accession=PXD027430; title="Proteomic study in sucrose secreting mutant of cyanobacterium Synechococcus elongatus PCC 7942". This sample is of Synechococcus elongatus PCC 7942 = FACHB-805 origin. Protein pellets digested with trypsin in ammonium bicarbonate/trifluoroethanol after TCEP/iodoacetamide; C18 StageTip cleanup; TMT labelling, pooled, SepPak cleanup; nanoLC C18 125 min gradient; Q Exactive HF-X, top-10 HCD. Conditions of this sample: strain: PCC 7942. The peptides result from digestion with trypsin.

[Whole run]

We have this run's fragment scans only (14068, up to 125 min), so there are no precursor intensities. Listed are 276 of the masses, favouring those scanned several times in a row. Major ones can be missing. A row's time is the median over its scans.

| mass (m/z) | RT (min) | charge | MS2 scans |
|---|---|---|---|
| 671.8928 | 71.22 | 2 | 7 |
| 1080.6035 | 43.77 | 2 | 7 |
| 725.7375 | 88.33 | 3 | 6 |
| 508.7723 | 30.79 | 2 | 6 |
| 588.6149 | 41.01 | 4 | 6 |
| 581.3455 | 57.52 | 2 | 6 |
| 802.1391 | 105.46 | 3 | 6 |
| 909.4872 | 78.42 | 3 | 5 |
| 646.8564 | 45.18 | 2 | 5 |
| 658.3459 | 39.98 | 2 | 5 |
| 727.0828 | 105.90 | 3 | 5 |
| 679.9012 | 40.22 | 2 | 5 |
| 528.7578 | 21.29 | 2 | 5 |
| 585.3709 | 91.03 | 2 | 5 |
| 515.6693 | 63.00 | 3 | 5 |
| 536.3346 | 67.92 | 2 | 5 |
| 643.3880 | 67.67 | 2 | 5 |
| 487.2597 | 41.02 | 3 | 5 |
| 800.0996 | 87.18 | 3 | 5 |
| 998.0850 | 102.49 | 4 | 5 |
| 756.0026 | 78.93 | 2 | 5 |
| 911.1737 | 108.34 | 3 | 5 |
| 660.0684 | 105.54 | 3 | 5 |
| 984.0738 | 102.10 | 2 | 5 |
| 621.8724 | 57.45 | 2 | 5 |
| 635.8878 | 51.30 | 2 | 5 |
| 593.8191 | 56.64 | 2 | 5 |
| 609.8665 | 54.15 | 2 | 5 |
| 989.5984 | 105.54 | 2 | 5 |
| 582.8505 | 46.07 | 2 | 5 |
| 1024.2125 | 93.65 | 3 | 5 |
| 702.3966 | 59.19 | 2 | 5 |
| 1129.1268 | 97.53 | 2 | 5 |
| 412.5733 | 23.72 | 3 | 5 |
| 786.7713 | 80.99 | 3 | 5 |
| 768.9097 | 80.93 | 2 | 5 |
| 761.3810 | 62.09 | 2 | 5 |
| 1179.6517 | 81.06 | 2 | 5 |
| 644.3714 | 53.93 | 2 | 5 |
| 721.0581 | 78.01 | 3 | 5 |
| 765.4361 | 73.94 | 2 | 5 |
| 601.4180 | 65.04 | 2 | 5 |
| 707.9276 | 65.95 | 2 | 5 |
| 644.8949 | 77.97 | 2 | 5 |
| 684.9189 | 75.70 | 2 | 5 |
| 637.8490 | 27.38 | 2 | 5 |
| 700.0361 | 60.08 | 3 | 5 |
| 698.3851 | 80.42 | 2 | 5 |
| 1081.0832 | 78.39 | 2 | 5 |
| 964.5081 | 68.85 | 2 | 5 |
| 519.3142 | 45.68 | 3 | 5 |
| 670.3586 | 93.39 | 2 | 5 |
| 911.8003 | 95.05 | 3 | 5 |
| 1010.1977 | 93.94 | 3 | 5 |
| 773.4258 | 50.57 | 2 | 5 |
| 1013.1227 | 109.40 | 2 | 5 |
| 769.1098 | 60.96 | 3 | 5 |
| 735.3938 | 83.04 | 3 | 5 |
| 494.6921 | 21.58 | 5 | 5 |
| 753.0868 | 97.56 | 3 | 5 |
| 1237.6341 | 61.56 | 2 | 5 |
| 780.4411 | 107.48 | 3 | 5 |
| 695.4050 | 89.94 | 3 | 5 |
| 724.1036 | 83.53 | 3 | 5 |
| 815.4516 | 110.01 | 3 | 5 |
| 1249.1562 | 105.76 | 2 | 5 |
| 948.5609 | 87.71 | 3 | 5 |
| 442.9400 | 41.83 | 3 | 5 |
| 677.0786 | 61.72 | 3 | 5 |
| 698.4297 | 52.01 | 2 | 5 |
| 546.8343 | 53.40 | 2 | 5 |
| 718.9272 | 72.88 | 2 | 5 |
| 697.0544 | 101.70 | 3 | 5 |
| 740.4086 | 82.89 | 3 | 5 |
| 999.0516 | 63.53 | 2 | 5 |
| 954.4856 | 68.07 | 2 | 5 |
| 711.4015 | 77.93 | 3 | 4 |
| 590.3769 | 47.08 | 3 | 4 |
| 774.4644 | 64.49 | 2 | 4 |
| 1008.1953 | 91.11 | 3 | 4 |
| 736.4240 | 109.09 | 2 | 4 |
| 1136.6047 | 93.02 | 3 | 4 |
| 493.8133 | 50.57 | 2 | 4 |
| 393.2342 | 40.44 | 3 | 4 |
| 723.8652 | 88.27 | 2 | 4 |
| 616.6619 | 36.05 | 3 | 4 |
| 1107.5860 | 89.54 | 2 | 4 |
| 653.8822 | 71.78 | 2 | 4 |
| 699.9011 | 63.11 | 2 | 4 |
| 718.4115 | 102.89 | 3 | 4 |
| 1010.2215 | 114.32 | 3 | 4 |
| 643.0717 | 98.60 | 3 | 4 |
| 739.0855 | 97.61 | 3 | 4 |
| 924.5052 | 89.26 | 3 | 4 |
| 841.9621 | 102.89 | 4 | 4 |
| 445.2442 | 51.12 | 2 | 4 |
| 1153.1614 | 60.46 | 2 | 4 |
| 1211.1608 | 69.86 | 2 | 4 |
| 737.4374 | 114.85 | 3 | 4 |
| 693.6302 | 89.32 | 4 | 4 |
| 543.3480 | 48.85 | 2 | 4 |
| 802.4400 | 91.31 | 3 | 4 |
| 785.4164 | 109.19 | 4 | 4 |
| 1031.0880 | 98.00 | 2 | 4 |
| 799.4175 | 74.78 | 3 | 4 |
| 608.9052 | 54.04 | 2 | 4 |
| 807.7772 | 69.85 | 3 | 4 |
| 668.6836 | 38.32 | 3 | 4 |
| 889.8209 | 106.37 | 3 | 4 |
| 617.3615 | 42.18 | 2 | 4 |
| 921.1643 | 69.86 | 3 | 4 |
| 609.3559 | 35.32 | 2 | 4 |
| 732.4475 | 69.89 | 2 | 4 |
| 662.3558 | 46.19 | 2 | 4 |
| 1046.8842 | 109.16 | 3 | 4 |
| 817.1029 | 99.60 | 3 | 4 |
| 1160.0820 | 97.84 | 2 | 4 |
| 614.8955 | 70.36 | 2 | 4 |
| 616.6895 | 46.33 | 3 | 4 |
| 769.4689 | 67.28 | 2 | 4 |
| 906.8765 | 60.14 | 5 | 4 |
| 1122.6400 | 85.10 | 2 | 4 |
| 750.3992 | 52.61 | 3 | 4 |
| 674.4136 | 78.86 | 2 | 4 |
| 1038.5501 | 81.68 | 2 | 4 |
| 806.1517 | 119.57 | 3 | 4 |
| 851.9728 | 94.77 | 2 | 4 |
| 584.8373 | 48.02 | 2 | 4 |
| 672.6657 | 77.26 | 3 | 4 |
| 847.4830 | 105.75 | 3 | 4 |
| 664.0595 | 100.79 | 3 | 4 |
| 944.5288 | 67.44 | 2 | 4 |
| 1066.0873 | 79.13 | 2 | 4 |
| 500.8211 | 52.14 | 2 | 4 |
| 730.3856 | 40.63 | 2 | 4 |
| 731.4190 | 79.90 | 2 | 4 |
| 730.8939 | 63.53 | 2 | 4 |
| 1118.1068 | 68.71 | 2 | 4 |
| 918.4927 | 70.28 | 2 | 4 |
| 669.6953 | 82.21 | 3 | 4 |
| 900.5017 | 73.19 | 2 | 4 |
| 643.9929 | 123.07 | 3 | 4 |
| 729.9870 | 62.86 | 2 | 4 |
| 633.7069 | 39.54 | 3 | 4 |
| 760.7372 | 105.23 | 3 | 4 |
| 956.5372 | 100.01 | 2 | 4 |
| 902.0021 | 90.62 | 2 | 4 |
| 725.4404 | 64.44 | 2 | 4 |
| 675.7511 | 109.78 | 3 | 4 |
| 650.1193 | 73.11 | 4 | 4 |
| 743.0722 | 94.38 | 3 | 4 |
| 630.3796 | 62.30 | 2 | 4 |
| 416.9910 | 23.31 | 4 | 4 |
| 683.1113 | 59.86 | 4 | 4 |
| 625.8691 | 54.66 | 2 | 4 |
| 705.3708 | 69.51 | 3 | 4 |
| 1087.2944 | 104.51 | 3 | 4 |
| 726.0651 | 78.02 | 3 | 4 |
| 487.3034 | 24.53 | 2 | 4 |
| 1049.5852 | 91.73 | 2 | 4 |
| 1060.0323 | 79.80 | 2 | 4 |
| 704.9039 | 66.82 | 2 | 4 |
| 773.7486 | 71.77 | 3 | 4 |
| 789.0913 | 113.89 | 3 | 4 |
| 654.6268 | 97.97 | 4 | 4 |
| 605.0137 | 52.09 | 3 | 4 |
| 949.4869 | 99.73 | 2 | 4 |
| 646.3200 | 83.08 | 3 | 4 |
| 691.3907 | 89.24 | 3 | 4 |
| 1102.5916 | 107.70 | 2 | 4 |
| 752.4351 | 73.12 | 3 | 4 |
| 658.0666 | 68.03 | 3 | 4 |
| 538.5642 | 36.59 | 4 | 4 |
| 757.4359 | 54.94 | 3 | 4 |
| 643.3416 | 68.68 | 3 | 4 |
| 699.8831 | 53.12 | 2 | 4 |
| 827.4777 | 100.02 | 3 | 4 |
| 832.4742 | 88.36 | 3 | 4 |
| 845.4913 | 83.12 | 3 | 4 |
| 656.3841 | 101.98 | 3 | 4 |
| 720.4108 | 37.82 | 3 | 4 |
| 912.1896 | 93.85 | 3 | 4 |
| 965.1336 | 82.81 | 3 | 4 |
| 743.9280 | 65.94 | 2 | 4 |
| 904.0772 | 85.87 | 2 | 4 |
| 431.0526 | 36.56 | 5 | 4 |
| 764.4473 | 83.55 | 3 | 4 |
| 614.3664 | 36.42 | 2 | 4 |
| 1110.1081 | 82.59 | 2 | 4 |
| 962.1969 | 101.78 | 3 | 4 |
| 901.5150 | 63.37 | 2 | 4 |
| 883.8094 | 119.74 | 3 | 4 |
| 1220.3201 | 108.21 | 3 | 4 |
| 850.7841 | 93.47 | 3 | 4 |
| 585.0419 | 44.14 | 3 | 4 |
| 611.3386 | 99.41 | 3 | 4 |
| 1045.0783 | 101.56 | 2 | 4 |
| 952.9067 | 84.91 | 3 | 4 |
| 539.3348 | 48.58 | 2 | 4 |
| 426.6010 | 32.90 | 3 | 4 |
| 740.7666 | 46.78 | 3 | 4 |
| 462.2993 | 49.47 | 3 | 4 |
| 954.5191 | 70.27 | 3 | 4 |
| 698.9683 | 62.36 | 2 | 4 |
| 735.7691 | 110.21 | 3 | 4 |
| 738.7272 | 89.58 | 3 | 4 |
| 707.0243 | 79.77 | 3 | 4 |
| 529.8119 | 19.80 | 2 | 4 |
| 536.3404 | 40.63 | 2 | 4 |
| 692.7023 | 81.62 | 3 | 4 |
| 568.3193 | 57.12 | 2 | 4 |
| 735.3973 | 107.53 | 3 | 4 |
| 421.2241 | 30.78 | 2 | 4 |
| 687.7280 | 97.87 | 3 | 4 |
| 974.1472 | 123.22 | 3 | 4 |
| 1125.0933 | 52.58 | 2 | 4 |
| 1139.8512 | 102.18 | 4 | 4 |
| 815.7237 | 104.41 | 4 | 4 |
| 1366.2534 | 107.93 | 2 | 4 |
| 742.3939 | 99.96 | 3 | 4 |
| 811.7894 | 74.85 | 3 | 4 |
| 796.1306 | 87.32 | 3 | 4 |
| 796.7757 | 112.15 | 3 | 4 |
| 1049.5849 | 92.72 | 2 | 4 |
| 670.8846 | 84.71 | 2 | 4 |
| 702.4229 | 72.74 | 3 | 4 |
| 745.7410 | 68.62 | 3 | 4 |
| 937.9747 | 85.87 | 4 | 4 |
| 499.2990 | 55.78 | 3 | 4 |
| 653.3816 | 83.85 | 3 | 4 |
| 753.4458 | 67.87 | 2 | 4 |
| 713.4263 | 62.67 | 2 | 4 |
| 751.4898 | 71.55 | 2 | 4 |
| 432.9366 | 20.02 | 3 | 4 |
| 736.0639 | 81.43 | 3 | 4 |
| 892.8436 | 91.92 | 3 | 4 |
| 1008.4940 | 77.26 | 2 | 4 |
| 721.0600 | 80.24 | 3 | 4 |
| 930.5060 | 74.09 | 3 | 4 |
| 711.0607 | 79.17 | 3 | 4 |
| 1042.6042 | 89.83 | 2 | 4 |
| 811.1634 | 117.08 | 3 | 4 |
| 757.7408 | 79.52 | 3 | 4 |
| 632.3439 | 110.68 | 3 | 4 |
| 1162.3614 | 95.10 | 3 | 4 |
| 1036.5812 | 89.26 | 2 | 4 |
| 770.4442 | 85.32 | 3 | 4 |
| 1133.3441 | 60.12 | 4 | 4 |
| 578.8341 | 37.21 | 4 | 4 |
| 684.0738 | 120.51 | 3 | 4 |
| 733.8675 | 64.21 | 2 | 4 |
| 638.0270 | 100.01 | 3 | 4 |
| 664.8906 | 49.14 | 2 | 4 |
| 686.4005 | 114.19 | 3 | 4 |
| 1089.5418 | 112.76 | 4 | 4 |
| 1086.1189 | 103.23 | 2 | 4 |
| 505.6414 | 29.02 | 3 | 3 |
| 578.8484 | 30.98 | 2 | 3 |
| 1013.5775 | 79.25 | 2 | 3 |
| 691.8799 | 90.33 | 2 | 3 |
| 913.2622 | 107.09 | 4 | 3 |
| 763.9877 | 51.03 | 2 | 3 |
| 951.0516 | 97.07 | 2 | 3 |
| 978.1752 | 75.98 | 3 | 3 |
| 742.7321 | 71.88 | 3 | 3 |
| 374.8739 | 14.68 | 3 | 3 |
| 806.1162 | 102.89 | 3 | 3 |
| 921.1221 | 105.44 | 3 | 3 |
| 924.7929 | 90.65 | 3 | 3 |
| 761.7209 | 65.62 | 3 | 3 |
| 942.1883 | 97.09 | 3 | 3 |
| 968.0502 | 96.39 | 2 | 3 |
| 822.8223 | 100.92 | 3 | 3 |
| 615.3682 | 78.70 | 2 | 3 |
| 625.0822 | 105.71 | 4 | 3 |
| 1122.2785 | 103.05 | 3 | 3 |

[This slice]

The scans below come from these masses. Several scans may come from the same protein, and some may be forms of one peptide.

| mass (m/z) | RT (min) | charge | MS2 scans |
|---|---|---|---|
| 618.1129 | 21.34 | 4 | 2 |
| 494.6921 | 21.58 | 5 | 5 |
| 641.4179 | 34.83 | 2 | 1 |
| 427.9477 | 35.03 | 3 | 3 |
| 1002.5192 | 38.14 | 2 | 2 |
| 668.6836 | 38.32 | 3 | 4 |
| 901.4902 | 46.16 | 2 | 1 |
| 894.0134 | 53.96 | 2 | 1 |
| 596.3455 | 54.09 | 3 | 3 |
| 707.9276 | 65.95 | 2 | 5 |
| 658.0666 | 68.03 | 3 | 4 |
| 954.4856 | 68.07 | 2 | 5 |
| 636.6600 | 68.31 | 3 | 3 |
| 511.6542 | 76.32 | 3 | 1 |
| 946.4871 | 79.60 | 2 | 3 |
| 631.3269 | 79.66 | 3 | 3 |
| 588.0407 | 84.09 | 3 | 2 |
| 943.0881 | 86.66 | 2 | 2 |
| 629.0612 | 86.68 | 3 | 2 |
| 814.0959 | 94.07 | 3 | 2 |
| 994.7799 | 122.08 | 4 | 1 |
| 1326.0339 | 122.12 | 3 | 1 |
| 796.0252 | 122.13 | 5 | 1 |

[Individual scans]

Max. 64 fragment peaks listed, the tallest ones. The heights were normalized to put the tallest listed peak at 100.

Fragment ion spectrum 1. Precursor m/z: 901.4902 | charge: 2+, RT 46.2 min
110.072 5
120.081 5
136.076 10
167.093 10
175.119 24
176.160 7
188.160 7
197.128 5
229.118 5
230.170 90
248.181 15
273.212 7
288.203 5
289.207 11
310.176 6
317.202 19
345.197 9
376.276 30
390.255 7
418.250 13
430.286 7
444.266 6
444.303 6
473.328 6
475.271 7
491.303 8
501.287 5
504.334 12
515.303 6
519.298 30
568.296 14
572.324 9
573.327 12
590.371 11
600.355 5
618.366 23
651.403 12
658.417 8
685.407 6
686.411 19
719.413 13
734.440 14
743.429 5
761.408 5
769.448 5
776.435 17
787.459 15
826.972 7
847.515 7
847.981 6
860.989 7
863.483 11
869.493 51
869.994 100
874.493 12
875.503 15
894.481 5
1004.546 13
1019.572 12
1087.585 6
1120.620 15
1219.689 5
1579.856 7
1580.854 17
Best candidate: (tmt)-STTVTGVEM(ox)FQK(tmt) [99%]
Ions assigned: 376.276 is y1, 504.334 is y2, 651.403 is y3, 317.202 is b1, 418.250 is b2, 519.298 is b3, 618.366 is b4, 719.413 is b5, 776.435 is b6, 875.503 is b7, 1004.546 is b8, 734.440 is y4-64, 863.483 is y5-64, 1019.572 is y7-64, 1120.620 is y8-64, 1219.689 is y9-64, 501.287 is b3-18, 600.355 is b4-18, 1087.585 is b9-64, 289.207 is a1, 390.255 is a2, 491.303 is a3, 590.371 is a4, 869.493 is parent-64^2, 120.081 is immonium F, 230.170 is whole tag, 869.994 is parent-64^2 isotope

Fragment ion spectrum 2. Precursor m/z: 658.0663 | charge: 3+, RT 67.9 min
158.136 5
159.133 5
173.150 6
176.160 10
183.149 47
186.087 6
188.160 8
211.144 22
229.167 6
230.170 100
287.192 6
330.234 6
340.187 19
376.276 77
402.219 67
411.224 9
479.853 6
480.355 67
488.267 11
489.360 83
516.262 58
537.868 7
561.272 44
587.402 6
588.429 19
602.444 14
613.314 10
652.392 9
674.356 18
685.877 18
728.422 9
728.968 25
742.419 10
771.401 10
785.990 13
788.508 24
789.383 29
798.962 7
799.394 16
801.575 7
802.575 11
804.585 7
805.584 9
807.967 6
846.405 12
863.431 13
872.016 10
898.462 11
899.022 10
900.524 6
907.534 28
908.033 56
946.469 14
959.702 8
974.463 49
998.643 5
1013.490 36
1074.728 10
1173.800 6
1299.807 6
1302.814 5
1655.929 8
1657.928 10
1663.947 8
Best candidate: (tmt)-GDNPWVDK(tmt)ILK(tmt) [99%]
Ions assigned: 376.276 is y1, 489.360 is y2, 602.444 is y3, 959.702 is y4, 480.355 is y4^2, 1074.728 is y5, 537.868 is y5^2, 1173.800 is y6, 587.402 is y6^2, 728.968 is y8^2, 785.990 is y9^2, 287.192 is b1, 402.219 is b2, 516.262 is b3, 613.314 is b4, 799.394 is b5, 898.462 is b6, 1013.490 is b7, 685.877 is b8^2, 742.419 is b9^2, 798.962 is b10^2, 488.267 is a3, 771.401 is a5, 652.392 is parent-17^3, 230.170 is whole tag

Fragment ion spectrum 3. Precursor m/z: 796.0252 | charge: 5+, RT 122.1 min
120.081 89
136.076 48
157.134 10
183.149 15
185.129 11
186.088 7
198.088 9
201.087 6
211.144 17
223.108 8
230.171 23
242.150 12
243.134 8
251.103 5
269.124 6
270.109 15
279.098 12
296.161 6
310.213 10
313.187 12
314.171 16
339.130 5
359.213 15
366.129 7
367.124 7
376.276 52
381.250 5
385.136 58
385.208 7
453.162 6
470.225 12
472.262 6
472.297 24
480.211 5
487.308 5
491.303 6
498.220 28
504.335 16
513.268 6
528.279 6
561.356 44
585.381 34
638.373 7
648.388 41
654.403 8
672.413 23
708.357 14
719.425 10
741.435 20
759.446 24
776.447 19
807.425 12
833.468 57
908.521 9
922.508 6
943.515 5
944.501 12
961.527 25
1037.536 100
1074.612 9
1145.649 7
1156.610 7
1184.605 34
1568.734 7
Best candidate: (tmt)-ELLSSYDFPGDDIPIVAGSALQALEAIQGGASGQK(tmt) [99%]
Ions assigned: 376.276 is y1, 504.335 is y2, 561.356 is y3, 648.388 is y4, 719.425 is y5, 776.447 is y6, 833.468 is y7, 961.527 is y8, 1074.612 is y9, 1145.649 is y10, 359.213 is b1, 472.297 is b2, 585.381 is b3, 672.413 is b4, 759.446 is b5, 922.508 is b6, 1037.536 is b7, 1184.605 is b8, 1568.734 is b12, 487.308 is y2-17, 943.515 is y8-18, 944.501 is y8-17, 472.262 is y8-18^2, 654.403 is b4-18, 741.435 is b5-18, 1156.610 is a8, 157.134 is int. AL-28, 183.149 is int. IP-28, 185.129 is int. AL, 186.088 is int. QG, 201.087 is int. EA, 211.144 is int. IP, 223.108 is int. SY-28, 242.150 is int. LQ, 243.134 is int. LE, 251.103 is int. SY, 270.109 is int. PGD, 279.098 is int. YD, 296.161 is int. ALE-18, 310.213 is int. PIV, 313.187 is int. ALQ, 314.171 is int. ALE, 366.129 is int. SYD, 381.250 is int. PIVA, 385.136 is int. PGDD, 385.208 is int. ALEA, 453.162 is int. SSYD, 498.220 is int. PGDDI, 120.081 is immonium F, 136.076 is immonium Y, 230.171 is whole tag

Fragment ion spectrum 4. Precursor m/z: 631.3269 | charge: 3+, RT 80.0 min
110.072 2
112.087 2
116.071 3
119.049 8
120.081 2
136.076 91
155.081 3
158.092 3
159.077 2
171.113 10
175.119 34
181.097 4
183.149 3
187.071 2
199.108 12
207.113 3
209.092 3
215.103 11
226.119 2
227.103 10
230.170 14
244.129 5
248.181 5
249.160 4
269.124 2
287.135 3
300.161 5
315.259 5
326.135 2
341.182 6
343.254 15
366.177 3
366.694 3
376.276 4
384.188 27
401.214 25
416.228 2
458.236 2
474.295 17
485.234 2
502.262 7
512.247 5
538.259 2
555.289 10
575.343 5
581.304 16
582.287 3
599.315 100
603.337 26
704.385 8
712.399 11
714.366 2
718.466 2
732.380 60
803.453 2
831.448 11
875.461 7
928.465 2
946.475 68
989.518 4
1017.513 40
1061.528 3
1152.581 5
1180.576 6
Best candidate: (tmt)-LMEEVDAYIPTPER [99%]
Ions assigned: 175.119 is y1, 401.214 is y3, 502.262 is y4, 599.315 is y5, 300.161 is y5^2, 712.399 is y6, 875.461 is y7, 1061.528 is y9, 343.254 is b1, 474.295 is b2, 603.337 is b3, 732.380 is b4, 831.448 is b5, 946.475 is b6, 1017.513 is b7, 1180.576 is b8, 158.092 is y1-17, 287.135 is y2-17, 384.188 is y3-17, 485.234 is y4-17, 581.304 is y5-18, 582.287 is y5-17, 714.366 is b4-18, 928.465 is b6-18, 315.259 is a1, 575.343 is a3, 704.385 is a4, 803.453 is a5, 989.518 is a7, 1152.581 is a8, 159.077 is int. DA-28, 171.113 is int. PT-28, 181.097 is int. PT-18, 187.071 is int. DA, 199.108 is int. PT, 209.092 is int. PE-18, 215.103 is int. VD, 227.103 is int. PE, 112.087 is immonium R-17, 136.076 is immonium Y, 230.170 is whole tag

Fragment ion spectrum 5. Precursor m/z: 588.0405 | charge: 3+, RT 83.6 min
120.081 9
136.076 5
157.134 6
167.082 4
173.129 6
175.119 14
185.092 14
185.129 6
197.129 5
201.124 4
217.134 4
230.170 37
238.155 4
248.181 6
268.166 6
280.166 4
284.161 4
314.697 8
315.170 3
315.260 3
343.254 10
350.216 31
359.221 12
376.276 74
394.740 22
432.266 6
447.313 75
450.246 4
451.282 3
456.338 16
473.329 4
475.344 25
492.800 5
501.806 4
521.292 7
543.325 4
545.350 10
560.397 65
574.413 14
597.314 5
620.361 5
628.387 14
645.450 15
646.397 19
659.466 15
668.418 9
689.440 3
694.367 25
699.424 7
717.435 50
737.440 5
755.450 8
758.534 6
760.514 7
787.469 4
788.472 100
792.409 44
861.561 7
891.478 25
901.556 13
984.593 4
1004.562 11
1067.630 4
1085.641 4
Best candidate: (tmt)-TTLTAAITTVLAK(tmt) [99%]
Ions assigned: 376.276 is y1, 447.313 is y2, 560.397 is y3, 659.466 is y4, 760.514 is y5, 861.561 is y6, 432.266 is b2, 545.350 is b3, 646.397 is b4, 717.435 is b5, 788.472 is b6, 901.556 is b7, 628.387 is b4-18, 699.424 is b5-18, 984.593 is b8-18, 1085.641 is b9-18, 689.440 is a5, 157.134 is int. AI-28, 173.129 is int. TV-28, 185.129 is int. AI, 201.124 is int. TV, 230.170 is whole tag
Probably mixed in: (tmt)-IIPDSVTDPFFQR (3+, m/z 588.66): 175.119 is y1, 450.246 is y3, 456.338 is b2, 597.314 is y4, 668.418 is b4, 694.367 is y5, 755.450 is b5

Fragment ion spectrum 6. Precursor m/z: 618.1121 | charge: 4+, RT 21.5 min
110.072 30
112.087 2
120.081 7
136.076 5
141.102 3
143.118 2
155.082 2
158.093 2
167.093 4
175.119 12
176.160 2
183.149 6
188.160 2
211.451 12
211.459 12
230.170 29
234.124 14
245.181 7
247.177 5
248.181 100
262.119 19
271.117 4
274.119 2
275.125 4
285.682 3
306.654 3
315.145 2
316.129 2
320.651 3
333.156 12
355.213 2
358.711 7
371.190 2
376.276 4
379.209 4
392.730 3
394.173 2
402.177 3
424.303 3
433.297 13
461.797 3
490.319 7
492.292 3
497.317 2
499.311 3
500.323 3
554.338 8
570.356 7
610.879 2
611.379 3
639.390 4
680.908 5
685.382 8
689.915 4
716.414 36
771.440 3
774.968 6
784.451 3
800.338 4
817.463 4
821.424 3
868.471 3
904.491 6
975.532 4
Best candidate: (tmt)-TK(tmt)PHANIGTIGHVDHGK(tmt) [99%]
Ions assigned: 376.276 is y1, 433.297 is y2, 570.356 is y3, 285.682 is y3^2, 685.382 is y4, 784.451 is y5, 392.730 is y5^2, 461.797 is b4^2, 497.317 is b5^2, 554.338 is b6^2, 610.879 is b7^2, 639.390 is b8^2, 689.915 is b9^2, 774.968 is b11^2, 904.491 is y6-17, 680.908 is b9-18^2, 110.072 is immonium H, 230.170 is whole tag, 611.379 is b7^2 isotope

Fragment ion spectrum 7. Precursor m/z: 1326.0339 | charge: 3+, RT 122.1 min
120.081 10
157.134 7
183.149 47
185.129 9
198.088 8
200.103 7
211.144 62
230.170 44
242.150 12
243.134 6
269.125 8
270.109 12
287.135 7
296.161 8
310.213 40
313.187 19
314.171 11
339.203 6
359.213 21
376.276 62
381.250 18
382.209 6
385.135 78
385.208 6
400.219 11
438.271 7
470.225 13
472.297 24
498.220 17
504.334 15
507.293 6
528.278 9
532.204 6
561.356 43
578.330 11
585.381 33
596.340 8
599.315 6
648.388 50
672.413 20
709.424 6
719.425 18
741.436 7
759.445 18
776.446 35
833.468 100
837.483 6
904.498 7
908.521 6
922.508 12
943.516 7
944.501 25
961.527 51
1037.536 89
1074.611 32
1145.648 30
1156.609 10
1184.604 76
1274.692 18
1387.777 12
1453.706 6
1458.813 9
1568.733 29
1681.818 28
Same neutral mass as scan 3, in a different charge state and at about the same time. Recurring here: scan 3's y3, y4, y5, y6, y7, y8, y9 and y10.
Best candidate: (tmt)-ELLSSYDFPGDDIPIVAGSALQALEAIQGGASGQK(tmt) [99%]
Ions assigned: 376.276 is y1, 504.334 is y2, 561.356 is y3, 648.388 is y4, 719.425 is y5, 776.446 is y6, 833.468 is y7, 961.527 is y8, 1074.611 is y9, 1145.648 is y10, 1274.692 is y11, 1387.777 is y12, 1458.813 is y13, 359.213 is b1, 472.297 is b2, 585.381 is b3, 672.413 is b4, 759.445 is b5, 922.508 is b6, 1037.536 is b7, 1184.604 is b8, 1453.706 is b11, 1568.733 is b12, 1681.818 is b13, 943.516 is y8-18, 944.501 is y8-17, 741.436 is b5-18, 904.498 is b6-18, 1156.609 is a8, 157.134 is int. AL-28, 183.149 is int. IP-28, 185.129 is int. AL, 200.103 is int. QA, 211.144 is int. IP, 242.150 is int. LQ, 243.134 is int. LE, 270.109 is int. PGD, 287.135 is int. AGSA, 296.161 is int. ALE-18, 310.213 is int. PIV, 313.187 is int. ALQ, 314.171 is int. ALE, 381.250 is int. PIVA, 385.135 is int. PGDD, 385.208 is int. ALEA, 400.219 is int. SALQ, 438.271 is int. PIVAG, 498.220 is int. PGDDI, 120.081 is immonium F, 230.170 is whole tag

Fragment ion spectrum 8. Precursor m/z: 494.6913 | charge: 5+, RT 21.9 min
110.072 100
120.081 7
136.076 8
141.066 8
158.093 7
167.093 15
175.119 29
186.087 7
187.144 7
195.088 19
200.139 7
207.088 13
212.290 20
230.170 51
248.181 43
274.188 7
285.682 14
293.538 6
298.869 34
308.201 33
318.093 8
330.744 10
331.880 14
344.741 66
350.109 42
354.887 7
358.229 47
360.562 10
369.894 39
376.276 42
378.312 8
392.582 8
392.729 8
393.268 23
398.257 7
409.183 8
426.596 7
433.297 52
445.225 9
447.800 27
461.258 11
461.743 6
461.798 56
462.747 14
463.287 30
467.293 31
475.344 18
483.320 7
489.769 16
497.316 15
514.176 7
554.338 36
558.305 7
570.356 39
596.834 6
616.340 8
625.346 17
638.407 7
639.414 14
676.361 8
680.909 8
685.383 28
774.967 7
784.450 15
Same neutral mass as scan 6, in a different charge state and at about the same time. The peaks in common include scan 6's b11^2, y1, y2, y3, y3^2, y4, y5 and y5^2.
Best candidate: (tmt)-TK(tmt)PHANIGTIGHVDHGK(tmt) [99%]
Ions assigned: 376.276 is y1, 433.297 is y2, 570.356 is y3, 285.682 is y3^2, 685.383 is y4, 784.450 is y5, 392.729 is y5^2, 461.258 is y6^2, 489.769 is y7^2, 596.834 is y9^2, 625.346 is y10^2, 344.741 is b2^2, 393.268 is b3^2, 461.798 is b4^2, 308.201 is b4^3, 497.316 is b5^2, 331.880 is b5^3, 554.338 is b6^2, 369.894 is b6^3, 426.596 is b8^3, 774.967 is b11^2, 616.340 is y10-18^2, 680.909 is b9-18^2, 158.093 is int. AN-28, 167.093 is int. GH-28, 186.087 is int. AN, 195.088 is int. GH, 409.183 is int. GHVD, 110.072 is immonium H, 230.170 is whole tag

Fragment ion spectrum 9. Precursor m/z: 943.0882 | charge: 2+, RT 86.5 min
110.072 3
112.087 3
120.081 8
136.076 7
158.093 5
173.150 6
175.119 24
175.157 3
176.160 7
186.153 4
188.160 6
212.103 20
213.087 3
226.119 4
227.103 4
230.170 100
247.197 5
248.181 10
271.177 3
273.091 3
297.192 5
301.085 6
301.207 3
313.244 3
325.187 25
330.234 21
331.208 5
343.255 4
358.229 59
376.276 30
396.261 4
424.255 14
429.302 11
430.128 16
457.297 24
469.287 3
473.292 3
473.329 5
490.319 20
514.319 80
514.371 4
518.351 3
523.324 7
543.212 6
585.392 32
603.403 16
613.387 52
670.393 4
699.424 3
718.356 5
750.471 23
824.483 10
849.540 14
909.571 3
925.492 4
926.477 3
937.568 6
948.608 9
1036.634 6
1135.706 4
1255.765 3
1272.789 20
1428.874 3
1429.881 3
Best candidate: (tmt)-QVGVPNIVVFLNK(tmt) [99%]
Ions assigned: 376.276 is y1, 490.319 is y2, 603.403 is y3, 750.471 is y4, 849.540 is y5, 948.608 is y6, 1272.789 is y9, 1428.874 is y11, 358.229 is b1, 457.297 is b2, 514.319 is b3, 613.387 is b4, 824.483 is b6, 937.568 is b7, 1036.634 is b8, 1135.706 is b9, 473.292 is y2-17, 585.392 is y3-18, 1255.765 is y9-17, 330.234 is a1, 429.302 is a2, 909.571 is a7, 212.103 is int. PN, 325.187 is int. PNI, 424.255 is int. VPNI, 523.324 is int. PNIVV, 670.393 is int. PNIVVF, 120.081 is immonium F, 230.170 is whole tag, 1429.881 is y11 isotope

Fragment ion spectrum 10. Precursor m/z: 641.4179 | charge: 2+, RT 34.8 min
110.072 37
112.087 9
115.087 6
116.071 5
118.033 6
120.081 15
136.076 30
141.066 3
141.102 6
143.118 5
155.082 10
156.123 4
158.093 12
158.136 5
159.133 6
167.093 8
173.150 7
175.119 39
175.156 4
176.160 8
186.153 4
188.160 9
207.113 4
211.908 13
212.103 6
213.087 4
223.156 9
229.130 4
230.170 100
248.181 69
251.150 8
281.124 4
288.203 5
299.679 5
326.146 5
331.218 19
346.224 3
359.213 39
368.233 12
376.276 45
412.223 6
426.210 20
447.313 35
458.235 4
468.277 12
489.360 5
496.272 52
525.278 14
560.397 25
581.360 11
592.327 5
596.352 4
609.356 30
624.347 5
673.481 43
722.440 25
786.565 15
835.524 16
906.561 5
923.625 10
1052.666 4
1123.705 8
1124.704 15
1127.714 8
Best candidate: (tmt)-EHILLAK(tmt) [99%]
Ions assigned: 376.276 is y1, 447.313 is y2, 560.397 is y3, 673.481 is y4, 786.565 is y5, 923.625 is y6, 359.213 is b1, 496.272 is b2, 609.356 is b3, 722.440 is b4, 835.524 is b5, 906.561 is b6, 331.218 is a1, 468.277 is a2, 581.360 is a3, 223.156 is int. HI-28, 251.150 is int. HI, 110.072 is immonium H, 230.170 is whole tag

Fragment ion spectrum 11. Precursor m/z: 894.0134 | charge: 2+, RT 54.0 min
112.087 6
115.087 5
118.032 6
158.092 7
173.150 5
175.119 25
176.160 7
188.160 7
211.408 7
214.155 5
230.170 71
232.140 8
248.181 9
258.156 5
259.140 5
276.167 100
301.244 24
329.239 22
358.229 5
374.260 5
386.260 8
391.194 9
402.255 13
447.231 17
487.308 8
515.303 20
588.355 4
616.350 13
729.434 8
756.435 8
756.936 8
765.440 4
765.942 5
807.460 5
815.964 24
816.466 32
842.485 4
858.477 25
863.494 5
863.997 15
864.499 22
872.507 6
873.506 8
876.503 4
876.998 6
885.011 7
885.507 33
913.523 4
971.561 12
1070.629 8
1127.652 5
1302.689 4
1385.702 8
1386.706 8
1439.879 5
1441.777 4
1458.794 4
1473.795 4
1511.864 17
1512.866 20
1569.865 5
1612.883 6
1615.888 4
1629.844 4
Best candidate: (tmt)-VGETIEIVGLRDTR [99%]
Ions assigned: 175.119 is y1, 276.167 is y2, 391.194 is y3, 816.466 is y7, 1458.794 is y13, 329.239 is b1, 386.260 is b2, 515.303 is b3, 616.350 is b4, 729.434 is b5, 858.477 is b6, 971.561 is b7, 1070.629 is b8, 1127.652 is b9, 1511.864 is b12, 756.435 is b12^2, 158.092 is y1-17, 258.156 is y2-18, 259.140 is y2-17, 1441.777 is y13-17, 301.244 is a1, 487.308 is a3, 588.355 is a4, 885.011 is parent-18^2, 885.507 is parent-17^2, 112.087 is immonium R-17, 230.170 is whole tag, 756.936 is b12^2 isotope, 1512.866 is b12 isotope

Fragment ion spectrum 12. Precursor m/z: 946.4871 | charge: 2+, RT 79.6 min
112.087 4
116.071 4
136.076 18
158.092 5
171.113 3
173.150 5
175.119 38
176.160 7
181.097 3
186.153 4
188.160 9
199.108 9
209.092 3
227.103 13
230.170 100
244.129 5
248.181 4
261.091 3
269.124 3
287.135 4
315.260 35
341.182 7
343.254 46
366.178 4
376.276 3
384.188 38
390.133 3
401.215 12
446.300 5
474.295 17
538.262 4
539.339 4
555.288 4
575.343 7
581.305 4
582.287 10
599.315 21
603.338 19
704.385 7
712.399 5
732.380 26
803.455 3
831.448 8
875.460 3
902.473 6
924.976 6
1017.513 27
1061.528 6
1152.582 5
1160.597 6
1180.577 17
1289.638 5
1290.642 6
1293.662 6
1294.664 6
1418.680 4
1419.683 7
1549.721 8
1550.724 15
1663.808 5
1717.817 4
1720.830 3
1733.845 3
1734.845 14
Same neutral mass as scan 4, in a different charge state and at about the same time. Shared peaks include scan 4's b7, b8, y1, y3, y5, y6, y7 and y9.
Best candidate: (tmt)-LMEEVDAYIPTPER [98%]
Ions assigned: 175.119 is y1, 401.215 is y3, 599.315 is y5, 712.399 is y6, 875.460 is y7, 1061.528 is y9, 1160.597 is y10, 1289.638 is y11, 1418.680 is y12, 1549.721 is y13, 343.254 is b1, 474.295 is b2, 603.338 is b3, 732.380 is b4, 831.448 is b5, 1017.513 is b7, 1180.577 is b8, 1293.662 is b9, 158.092 is y1-17, 287.135 is y2-17, 384.188 is y3-17, 581.305 is y5-18, 582.287 is y5-17, 315.260 is a1, 446.300 is a2, 575.343 is a3, 704.385 is a4, 803.455 is a5, 1152.582 is a8, 171.113 is int. PT-28, 181.097 is int. PT-18, 199.108 is int. PT, 209.092 is int. PE-18, 227.103 is int. PE, 261.091 is int. ME, 390.133 is int. MEE, 112.087 is immonium R-17, 136.076 is immonium Y, 230.170 is whole tag, 1290.642 is y11 isotope, 1294.664 is b9 isotope, 1419.683 is y12 isotope, 1550.724 is y13 isotope

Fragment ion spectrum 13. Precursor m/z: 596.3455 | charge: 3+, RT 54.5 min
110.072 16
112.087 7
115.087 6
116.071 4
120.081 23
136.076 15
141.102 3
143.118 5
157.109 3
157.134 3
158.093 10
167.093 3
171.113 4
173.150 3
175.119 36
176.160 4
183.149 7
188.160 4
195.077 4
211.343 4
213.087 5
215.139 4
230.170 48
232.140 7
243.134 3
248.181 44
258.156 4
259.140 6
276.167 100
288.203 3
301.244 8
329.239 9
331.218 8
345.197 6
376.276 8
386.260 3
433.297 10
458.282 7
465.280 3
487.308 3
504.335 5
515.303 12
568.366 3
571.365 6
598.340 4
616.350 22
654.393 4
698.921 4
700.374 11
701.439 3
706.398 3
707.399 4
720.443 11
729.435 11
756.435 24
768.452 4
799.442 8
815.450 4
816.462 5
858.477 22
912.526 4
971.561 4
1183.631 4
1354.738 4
The same neutral mass as scan 11, at another charge. Recurring here: scan 11's b4, b5, b6, b7, b12^2, y1, y2 and y7.
Best candidate: (tmt)-VGETIEIVGLRDTR [99%]
Ions assigned: 175.119 is y1, 276.167 is y2, 816.462 is y7, 465.280 is y8^2, 329.239 is b1, 386.260 is b2, 515.303 is b3, 616.350 is b4, 729.435 is b5, 858.477 is b6, 971.561 is b7, 698.921 is b11^2, 756.435 is b12^2, 157.109 is y1-18, 158.093 is y1-17, 258.156 is y2-18, 259.140 is y2-17, 700.374 is y6-17, 799.442 is y7-17, 912.526 is y8-17, 598.340 is b4-18, 301.244 is a1, 487.308 is a3, 701.439 is a5, 143.118 is int. GL-28, 171.113 is int. GL, 215.139 is int. TI, 243.134 is int. IE, 112.087 is immonium R-17, 230.170 is whole tag

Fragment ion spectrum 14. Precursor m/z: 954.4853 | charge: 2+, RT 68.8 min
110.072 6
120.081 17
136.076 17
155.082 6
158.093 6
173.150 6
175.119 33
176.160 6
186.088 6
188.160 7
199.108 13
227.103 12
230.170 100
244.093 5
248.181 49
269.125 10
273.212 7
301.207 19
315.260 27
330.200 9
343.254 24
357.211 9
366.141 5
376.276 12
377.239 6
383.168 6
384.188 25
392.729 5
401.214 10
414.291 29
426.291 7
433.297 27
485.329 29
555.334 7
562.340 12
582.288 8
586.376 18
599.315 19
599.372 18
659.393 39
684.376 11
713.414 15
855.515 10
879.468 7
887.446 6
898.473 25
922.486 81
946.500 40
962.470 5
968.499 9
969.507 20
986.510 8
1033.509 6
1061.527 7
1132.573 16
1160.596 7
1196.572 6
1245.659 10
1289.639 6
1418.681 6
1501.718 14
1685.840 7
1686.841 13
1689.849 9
Relative to scan 12, the neutral mass is about 16.00 Da heavier. The peaks in common include scan 12's b1, y1, y3, y5, y9, y10, y11 and y12. Shifted by that mass: scan 12's b7 to 1033.509, b8 to 1196.572.
Best candidate: (tmt)-LM(ox)EEVDAYIPTPER [99%]
Ions assigned: 175.119 is y1, 401.214 is y3, 599.315 is y5, 946.500 is y8, 1061.527 is y9, 1160.596 is y10, 1289.639 is y11, 1418.681 is y12, 343.254 is b1, 962.470 is b6, 1033.509 is b7, 1196.572 is b8, 158.093 is y1-17, 384.188 is y3-17, 582.288 is y5-17, 1501.718 is y13-64, 426.291 is b2-64, 555.334 is b3-64, 684.376 is b4-64, 898.473 is b6-64, 969.507 is b7-64, 1132.573 is b8-64, 1245.659 is b9-64, 315.260 is a1, 922.486 is parent-64^2, 136.076 is immonium Y, 230.170 is whole tag

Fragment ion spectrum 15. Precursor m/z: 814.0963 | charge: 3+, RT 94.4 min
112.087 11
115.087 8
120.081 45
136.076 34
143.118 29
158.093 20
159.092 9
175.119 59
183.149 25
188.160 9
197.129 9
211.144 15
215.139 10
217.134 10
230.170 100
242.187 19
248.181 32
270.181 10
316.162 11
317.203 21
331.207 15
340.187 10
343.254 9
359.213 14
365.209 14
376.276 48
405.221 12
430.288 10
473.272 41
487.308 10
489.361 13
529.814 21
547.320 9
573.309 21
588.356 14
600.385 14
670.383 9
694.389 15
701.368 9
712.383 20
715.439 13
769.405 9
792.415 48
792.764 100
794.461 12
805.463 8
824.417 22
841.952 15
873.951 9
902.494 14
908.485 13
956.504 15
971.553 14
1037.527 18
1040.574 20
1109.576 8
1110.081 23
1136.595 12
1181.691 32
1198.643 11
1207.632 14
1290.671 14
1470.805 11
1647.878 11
Best candidate: (tmt)-EVDRPFLM(ox)AVEDVFTITGR [99%]
Ions assigned: 175.119 is y1, 547.320 is y5, 694.389 is y6, 908.485 is y8, 1037.527 is y9, 1136.595 is y10, 1207.632 is y11, 359.213 is b1, 573.309 is b3, 365.209 is b4^2, 824.417 is b12^2, 873.951 is b13^2, 158.093 is y1-17, 316.162 is y3-17, 1290.671 is y12-64, 1647.878 is y15-64, 712.383 is b4-17, 405.221 is b5-17^2, 956.504 is b6-17, 430.288 is a2, 792.764 is parent-64^3, 112.087 is immonium R-17, 120.081 is immonium F, 230.170 is whole tag

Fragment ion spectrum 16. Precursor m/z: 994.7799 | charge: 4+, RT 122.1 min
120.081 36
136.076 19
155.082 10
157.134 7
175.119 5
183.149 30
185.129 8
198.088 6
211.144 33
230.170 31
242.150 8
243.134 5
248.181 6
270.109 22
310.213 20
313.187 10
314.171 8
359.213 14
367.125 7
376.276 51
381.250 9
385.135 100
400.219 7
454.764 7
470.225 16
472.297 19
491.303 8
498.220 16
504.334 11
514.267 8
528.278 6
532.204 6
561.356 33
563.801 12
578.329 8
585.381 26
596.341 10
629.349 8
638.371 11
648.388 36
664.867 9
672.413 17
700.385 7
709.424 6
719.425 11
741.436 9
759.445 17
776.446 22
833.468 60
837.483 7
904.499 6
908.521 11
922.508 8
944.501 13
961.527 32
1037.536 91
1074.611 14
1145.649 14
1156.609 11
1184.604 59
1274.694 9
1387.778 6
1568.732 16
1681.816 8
The same neutral mass as scan 3, at another charge and at about the same time. Recurring here: scan 3's y3, y4, y5, y6, y7, y8, y9 and y10.
Best candidate: (tmt)-ELLSSYDFPGDDIPIVAGSALQALEAIQGGASGQK(tmt) [99%]
Ions assigned: 376.276 is y1, 504.334 is y2, 561.356 is y3, 648.388 is y4, 719.425 is y5, 776.446 is y6, 833.468 is y7, 961.527 is y8, 1074.611 is y9, 1145.649 is y10, 1274.694 is y11, 1387.778 is y12, 359.213 is b1, 472.297 is b2, 585.381 is b3, 672.413 is b4, 759.445 is b5, 922.508 is b6, 1037.536 is b7, 1184.604 is b8, 1568.732 is b12, 1681.816 is b13, 944.501 is y8-17, 741.436 is b5-18, 904.499 is b6-18, 1156.609 is a8, 155.082 is int. PG, 157.134 is int. AL-28, 183.149 is int. IP-28, 185.129 is int. AL, 211.144 is int. IP, 242.150 is int. LQ, 243.134 is int. LE, 270.109 is int. PGD, 310.213 is int. PIV, 313.187 is int. ALQ, 314.171 is int. ALE, 381.250 is int. PIVA, 385.135 is int. PGDD, 400.219 is int. SALQ, 498.220 is int. PGDDI, 120.081 is immonium F, 136.076 is immonium Y, 230.170 is whole tag

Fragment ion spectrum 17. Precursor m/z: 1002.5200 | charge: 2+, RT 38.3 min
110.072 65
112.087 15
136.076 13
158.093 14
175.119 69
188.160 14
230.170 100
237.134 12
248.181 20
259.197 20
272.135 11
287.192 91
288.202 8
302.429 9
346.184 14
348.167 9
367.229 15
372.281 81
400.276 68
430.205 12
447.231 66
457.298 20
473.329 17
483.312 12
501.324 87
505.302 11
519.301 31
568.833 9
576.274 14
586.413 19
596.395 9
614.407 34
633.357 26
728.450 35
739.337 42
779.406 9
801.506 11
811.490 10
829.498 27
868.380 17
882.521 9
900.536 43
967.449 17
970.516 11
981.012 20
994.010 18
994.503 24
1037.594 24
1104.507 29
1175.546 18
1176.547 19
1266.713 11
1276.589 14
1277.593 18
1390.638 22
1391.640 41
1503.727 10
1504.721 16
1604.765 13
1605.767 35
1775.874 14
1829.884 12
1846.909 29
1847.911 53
Best candidate: (tmt)-GITINTAHVEYETGNR [99%]
Ions assigned: 175.119 is y1, 346.184 is y3, 447.231 is y4, 576.274 is y5, 739.337 is y6, 868.380 is y7, 967.449 is y8, 1104.507 is y9, 1175.546 is y10, 1276.589 is y11, 1390.638 is y12, 1503.727 is y13, 1604.765 is y14, 287.192 is b1, 400.276 is b2, 501.324 is b3, 614.407 is b4, 728.450 is b5, 829.498 is b6, 900.536 is b7, 1037.594 is b8, 519.301 is b8^2, 568.833 is b9^2, 633.357 is b10^2, 779.406 is b12^2, 158.093 is y1-17, 272.135 is y2-17, 430.205 is y4-17, 483.312 is b3-18, 596.395 is b4-18, 811.490 is b6-18, 882.521 is b7-18, 259.197 is a1, 372.281 is a2, 473.329 is a3, 586.413 is a4, 801.506 is a6, 994.010 is parent-17^2, 237.134 is int. HV, 110.072 is immonium H, 112.087 is immonium R-17, 136.076 is immonium Y, 230.170 is whole tag, 1176.547 is y10 isotope, 1277.593 is y11 isotope, 1504.721 is y13 isotope

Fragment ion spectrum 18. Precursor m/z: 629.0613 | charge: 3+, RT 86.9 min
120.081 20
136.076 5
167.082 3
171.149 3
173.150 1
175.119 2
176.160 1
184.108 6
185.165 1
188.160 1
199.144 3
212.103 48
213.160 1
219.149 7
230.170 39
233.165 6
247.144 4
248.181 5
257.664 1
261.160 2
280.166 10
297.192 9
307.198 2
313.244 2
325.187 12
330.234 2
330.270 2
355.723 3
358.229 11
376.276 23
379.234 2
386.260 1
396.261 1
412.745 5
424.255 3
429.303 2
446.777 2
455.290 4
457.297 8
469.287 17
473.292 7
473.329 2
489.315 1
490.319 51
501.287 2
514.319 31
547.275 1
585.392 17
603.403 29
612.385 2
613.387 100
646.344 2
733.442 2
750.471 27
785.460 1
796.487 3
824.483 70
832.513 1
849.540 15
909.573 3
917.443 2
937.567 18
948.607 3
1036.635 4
Same neutral mass as scan 9, in a different charge state and at about the same time. The peaks in common include that scan's b7, b8, y1, y2, y3, y4, y5 and y6.
Best candidate: (tmt)-QVGVPNIVVFLNK(tmt) [99%]
Ions assigned: 376.276 is y1, 490.319 is y2, 603.403 is y3, 750.471 is y4, 849.540 is y5, 948.607 is y6, 358.229 is b1, 457.297 is b2, 514.319 is b3, 613.387 is b4, 824.483 is b6, 937.567 is b7, 1036.635 is b8, 473.292 is y2-17, 585.392 is y3-18, 733.442 is y4-17, 832.513 is y5-17, 330.234 is a1, 429.303 is a2, 796.487 is a6, 909.573 is a7, 171.149 is int. VV-28, 184.108 is int. PN-28, 185.165 is int. IV-28, 199.144 is int. VV, 212.103 is int. PN, 213.160 is int. IV, 219.149 is int. VF-28, 233.165 is int. FL-28, 247.144 is int. VF, 261.160 is int. FL, 325.187 is int. PNI, 424.255 is int. VPNI, 120.081 is immonium F, 230.170 is whole tag

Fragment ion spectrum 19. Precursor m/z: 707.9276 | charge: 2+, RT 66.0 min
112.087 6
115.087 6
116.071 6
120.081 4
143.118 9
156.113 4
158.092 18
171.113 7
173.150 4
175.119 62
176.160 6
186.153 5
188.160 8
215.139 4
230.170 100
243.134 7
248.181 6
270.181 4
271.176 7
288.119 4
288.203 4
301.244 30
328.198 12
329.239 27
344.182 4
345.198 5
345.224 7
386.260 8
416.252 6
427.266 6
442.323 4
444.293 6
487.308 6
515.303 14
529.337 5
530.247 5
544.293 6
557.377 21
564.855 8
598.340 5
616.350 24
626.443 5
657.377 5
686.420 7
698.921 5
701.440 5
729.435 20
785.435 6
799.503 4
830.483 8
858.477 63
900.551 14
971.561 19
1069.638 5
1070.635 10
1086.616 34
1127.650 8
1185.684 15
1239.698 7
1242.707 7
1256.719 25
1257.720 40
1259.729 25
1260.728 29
Relative to scan 11, the neutral mass is about 372.17 Da lighter. The peaks in common include scan 11's b3, b4, b5, b6, b7, b8, b9 and y1. Moved by the same mass: scan 11's y7 to 444.293 (y4 here), y13 to 1086.616 (y10 here).
Best candidate: (tmt)-VGETIEIVGLR [99%]
Ions assigned: 175.119 is y1, 288.203 is y2, 345.224 is y3, 444.293 is y4, 557.377 is y5, 686.420 is y6, 799.503 is y7, 900.551 is y8, 1086.616 is y10, 329.239 is b1, 386.260 is b2, 515.303 is b3, 616.350 is b4, 729.435 is b5, 858.477 is b6, 971.561 is b7, 1070.635 is b8, 1127.650 is b9, 158.092 is y1-17, 271.176 is y2-17, 328.198 is y3-17, 427.266 is y4-17, 598.340 is b4-18, 301.244 is a1, 487.308 is a3, 701.440 is a5, 830.483 is a6, 698.921 is parent-18^2, 143.118 is int. GL-28, 171.113 is int. GL, 215.139 is int. TI, 243.134 is int. IE, 270.181 is int. IVG, 288.119 is int. GET, 344.182 is int. ETI, 112.087 is immonium R-17, 230.170 is whole tag

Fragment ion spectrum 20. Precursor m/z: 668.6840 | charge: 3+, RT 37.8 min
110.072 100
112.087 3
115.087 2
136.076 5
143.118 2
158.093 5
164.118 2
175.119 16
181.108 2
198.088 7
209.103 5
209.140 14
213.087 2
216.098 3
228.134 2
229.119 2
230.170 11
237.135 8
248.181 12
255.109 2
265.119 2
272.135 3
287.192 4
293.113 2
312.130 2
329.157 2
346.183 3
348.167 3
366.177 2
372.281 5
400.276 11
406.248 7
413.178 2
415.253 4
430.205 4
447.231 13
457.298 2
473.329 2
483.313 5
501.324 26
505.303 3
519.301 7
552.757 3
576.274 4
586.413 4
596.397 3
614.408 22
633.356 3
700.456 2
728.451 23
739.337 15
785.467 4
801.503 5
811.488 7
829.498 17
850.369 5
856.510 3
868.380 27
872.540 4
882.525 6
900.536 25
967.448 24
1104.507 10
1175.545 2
The same neutral mass as scan 17, in a different charge state. Shared peaks include that scan's y3, y4, y5, y6, y7, y8, y9 and y10.
Best candidate: (tmt)-GITINTAHVEYETGNR [99%]
Ions assigned: 175.119 is y1, 346.183 is y3, 447.231 is y4, 576.274 is y5, 739.337 is y6, 868.380 is y7, 967.448 is y8, 1104.507 is y9, 552.757 is y9^2, 1175.545 is y10, 287.192 is b1, 400.276 is b2, 501.324 is b3, 614.408 is b4, 728.451 is b5, 829.498 is b6, 900.536 is b7, 519.301 is b8^2, 633.356 is b10^2, 158.093 is y1-17, 272.135 is y2-17, 329.157 is y3-17, 430.205 is y4-17, 850.369 is y7-18, 483.313 is b3-18, 596.397 is b4-18, 811.488 is b6-18, 882.525 is b7-18, 372.281 is a2, 473.329 is a3, 586.413 is a4, 700.456 is a5, 801.503 is a6, 872.540 is a7, 181.108 is int. AH-28, 198.088 is int. NT-18, 209.103 is int. AH, 209.140 is int. HV-28, 216.098 is int. NT, 228.134 is int. IN, 229.119 is int. VE, 237.135 is int. HV, 265.119 is int. EY-28, 293.113 is int. EY, 348.167 is int. HVE-18, 366.177 is int. HVE, 110.072 is immonium H, 112.087 is immonium R-17, 136.076 is immonium Y, 230.170 is whole tag

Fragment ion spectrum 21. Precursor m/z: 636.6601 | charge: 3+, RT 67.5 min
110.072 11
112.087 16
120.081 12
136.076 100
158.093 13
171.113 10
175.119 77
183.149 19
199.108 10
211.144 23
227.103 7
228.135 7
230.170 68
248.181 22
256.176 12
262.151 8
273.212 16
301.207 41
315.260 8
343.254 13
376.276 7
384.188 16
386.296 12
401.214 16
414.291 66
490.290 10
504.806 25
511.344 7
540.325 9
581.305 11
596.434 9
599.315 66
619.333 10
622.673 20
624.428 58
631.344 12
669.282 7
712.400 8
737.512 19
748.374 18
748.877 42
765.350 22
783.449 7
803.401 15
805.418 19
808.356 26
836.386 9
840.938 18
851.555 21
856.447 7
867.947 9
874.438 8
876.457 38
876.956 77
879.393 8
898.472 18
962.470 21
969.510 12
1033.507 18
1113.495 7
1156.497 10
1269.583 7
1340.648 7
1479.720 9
The same neutral mass as scan 14, in a different charge state. Recurring here: scan 14's b1, b6, b7, y1, y3 and y5.
Best candidate: (tmt)-LM(ox)EEVDAYIPTPER [99%]
Ions assigned: 175.119 is y1, 401.214 is y3, 599.315 is y5, 712.400 is y6, 343.254 is b1, 490.290 is b2, 619.333 is b3, 748.374 is b4, 962.470 is b6, 1033.507 is b7, 158.093 is y1-17, 384.188 is y3-17, 581.305 is y5-18, 783.449 is b5-64, 898.472 is b6-64, 969.510 is b7-64, 315.260 is a1, 112.087 is immonium R-17, 136.076 is immonium Y, 230.170 is whole tag

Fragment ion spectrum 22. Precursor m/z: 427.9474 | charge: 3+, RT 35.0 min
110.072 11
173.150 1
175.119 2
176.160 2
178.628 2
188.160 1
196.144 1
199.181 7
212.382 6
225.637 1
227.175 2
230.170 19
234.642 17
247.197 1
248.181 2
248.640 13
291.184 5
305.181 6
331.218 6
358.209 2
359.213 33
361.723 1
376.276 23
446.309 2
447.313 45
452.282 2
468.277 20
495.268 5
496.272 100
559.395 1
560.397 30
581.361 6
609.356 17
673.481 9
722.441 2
The same neutral mass as scan 10, at another charge and at about the same time. Recurring here: scan 10's b1, b2, b3, b4, y1, y2, y3 and y4.
Best candidate: (tmt)-EHILLAK(tmt) [99%]
Ions assigned: 376.276 is y1, 447.313 is y2, 560.397 is y3, 673.481 is y4, 359.213 is b1, 496.272 is b2, 248.640 is b2^2, 609.356 is b3, 305.181 is b3^2, 722.441 is b4, 361.723 is b4^2, 331.218 is a1, 468.277 is a2, 581.361 is a3, 199.181 is int. IL-28, 227.175 is int. IL, 110.072 is immonium H, 230.170 is whole tag

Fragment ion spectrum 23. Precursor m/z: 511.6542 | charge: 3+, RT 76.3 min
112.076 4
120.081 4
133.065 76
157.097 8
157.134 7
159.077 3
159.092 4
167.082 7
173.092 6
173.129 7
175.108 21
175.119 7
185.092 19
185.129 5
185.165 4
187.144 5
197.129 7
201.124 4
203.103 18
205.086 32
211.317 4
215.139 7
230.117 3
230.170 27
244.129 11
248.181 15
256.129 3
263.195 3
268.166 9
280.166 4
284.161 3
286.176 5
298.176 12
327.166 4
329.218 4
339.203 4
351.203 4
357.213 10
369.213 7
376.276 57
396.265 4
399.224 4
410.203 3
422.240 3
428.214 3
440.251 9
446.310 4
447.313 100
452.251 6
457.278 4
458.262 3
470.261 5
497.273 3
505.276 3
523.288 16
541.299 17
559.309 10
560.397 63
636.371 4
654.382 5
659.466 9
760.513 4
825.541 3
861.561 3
Against scan 5, this peptide measures about 229.16 Da lighter. Shared peaks include scan 5's y1, y2, y3, y4, y5 and y6. Shifted by that mass: that scan's b2 to 203.103, b6 to 559.309.
Best candidate: TTLTAAITTVLAK(tmt) [99%]
Ions assigned: 376.276 is y1, 447.313 is y2, 560.397 is y3, 659.466 is y4, 760.513 is y5, 861.561 is y6, 203.103 is b2, 559.309 is b6, 185.092 is b2-18, 298.176 is b3-18, 399.224 is b4-18, 470.261 is b5-18, 541.299 is b6-18, 654.382 is b7-18, 175.108 is a2, 157.134 is int. AI-28, 173.092 is int. TA, 173.129 is int. TV-28, 185.129 is int. AI, 187.144 is int. TL-28, 197.129 is int. TL-18, 201.124 is int. TV, 215.139 is int. TL, 244.129 is int. TAA, 268.166 is int. LTA-18, 286.176 is int. LTA, 357.213 is int. LTAA, 230.170 is whole tag

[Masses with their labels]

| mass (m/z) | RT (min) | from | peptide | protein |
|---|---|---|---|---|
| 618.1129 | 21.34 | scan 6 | (tmt)-TK(tmt)PHANIGTIGHVDHGK(tmt) | tuf |
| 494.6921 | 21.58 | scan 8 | (tmt)-TK(tmt)PHANIGTIGHVDHGK(tmt) | tuf |
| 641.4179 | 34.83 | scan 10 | (tmt)-EHILLAK(tmt) | tuf |
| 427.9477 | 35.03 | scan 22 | (tmt)-EHILLAK(tmt) | tuf |
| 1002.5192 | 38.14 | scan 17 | (tmt)-GITINTAHVEYETGNR | tuf |
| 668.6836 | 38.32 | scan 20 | (tmt)-GITINTAHVEYETGNR | tuf |
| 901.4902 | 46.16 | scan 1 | (tmt)-STTVTGVEM(ox)FQK(tmt) | tuf |
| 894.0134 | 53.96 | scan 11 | (tmt)-VGETIEIVGLRDTR | tuf |
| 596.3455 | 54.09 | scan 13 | (tmt)-VGETIEIVGLRDTR | tuf |
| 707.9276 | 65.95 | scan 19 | (tmt)-VGETIEIVGLR | tuf |
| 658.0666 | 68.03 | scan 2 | (tmt)-GDNPWVDK(tmt)ILK(tmt) | tuf |
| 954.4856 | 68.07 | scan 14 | (tmt)-LM(ox)EEVDAYIPTPER | tuf |
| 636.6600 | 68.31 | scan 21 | (tmt)-LM(ox)EEVDAYIPTPER | tuf |
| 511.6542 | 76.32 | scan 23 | TTLTAAITTVLAK(tmt) | tuf |
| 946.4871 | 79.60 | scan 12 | (tmt)-LMEEVDAYIPTPER | tuf |
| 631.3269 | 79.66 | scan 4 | (tmt)-LMEEVDAYIPTPER | tuf |
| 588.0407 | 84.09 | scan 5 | (tmt)-TTLTAAITTVLAK(tmt) | tuf |
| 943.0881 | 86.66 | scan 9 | (tmt)-QVGVPNIVVFLNK(tmt) | tuf |
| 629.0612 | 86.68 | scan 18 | (tmt)-QVGVPNIVVFLNK(tmt) | tuf |
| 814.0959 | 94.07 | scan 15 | (tmt)-EVDRPFLM(ox)AVEDVFTITGR | tuf |
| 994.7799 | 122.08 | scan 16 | (tmt)-ELLSSYDFPGDDIPIVAGSALQALEAIQGGASGQK(tmt) | tuf |
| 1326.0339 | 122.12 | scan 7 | (tmt)-ELLSSYDFPGDDIPIVAGSALQALEAIQGGASGQK(tmt) | tuf |
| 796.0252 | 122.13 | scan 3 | (tmt)-ELLSSYDFPGDDIPIVAGSALQALEAIQGGASGQK(tmt) | tuf |

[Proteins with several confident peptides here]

- Scans 1, 2, 3, 4, 5, 6, 7, 8, 9, 10, 11, 12, 13, 14, 15, 16, 17, 18, 19, 20, 21, 22 and 23: 12 peptides of Elongation factor Tu (tuf, P33171). These scans cover residues 9-38, 60-75, 118-137, 156-234 and 249-274 of its 409 residues.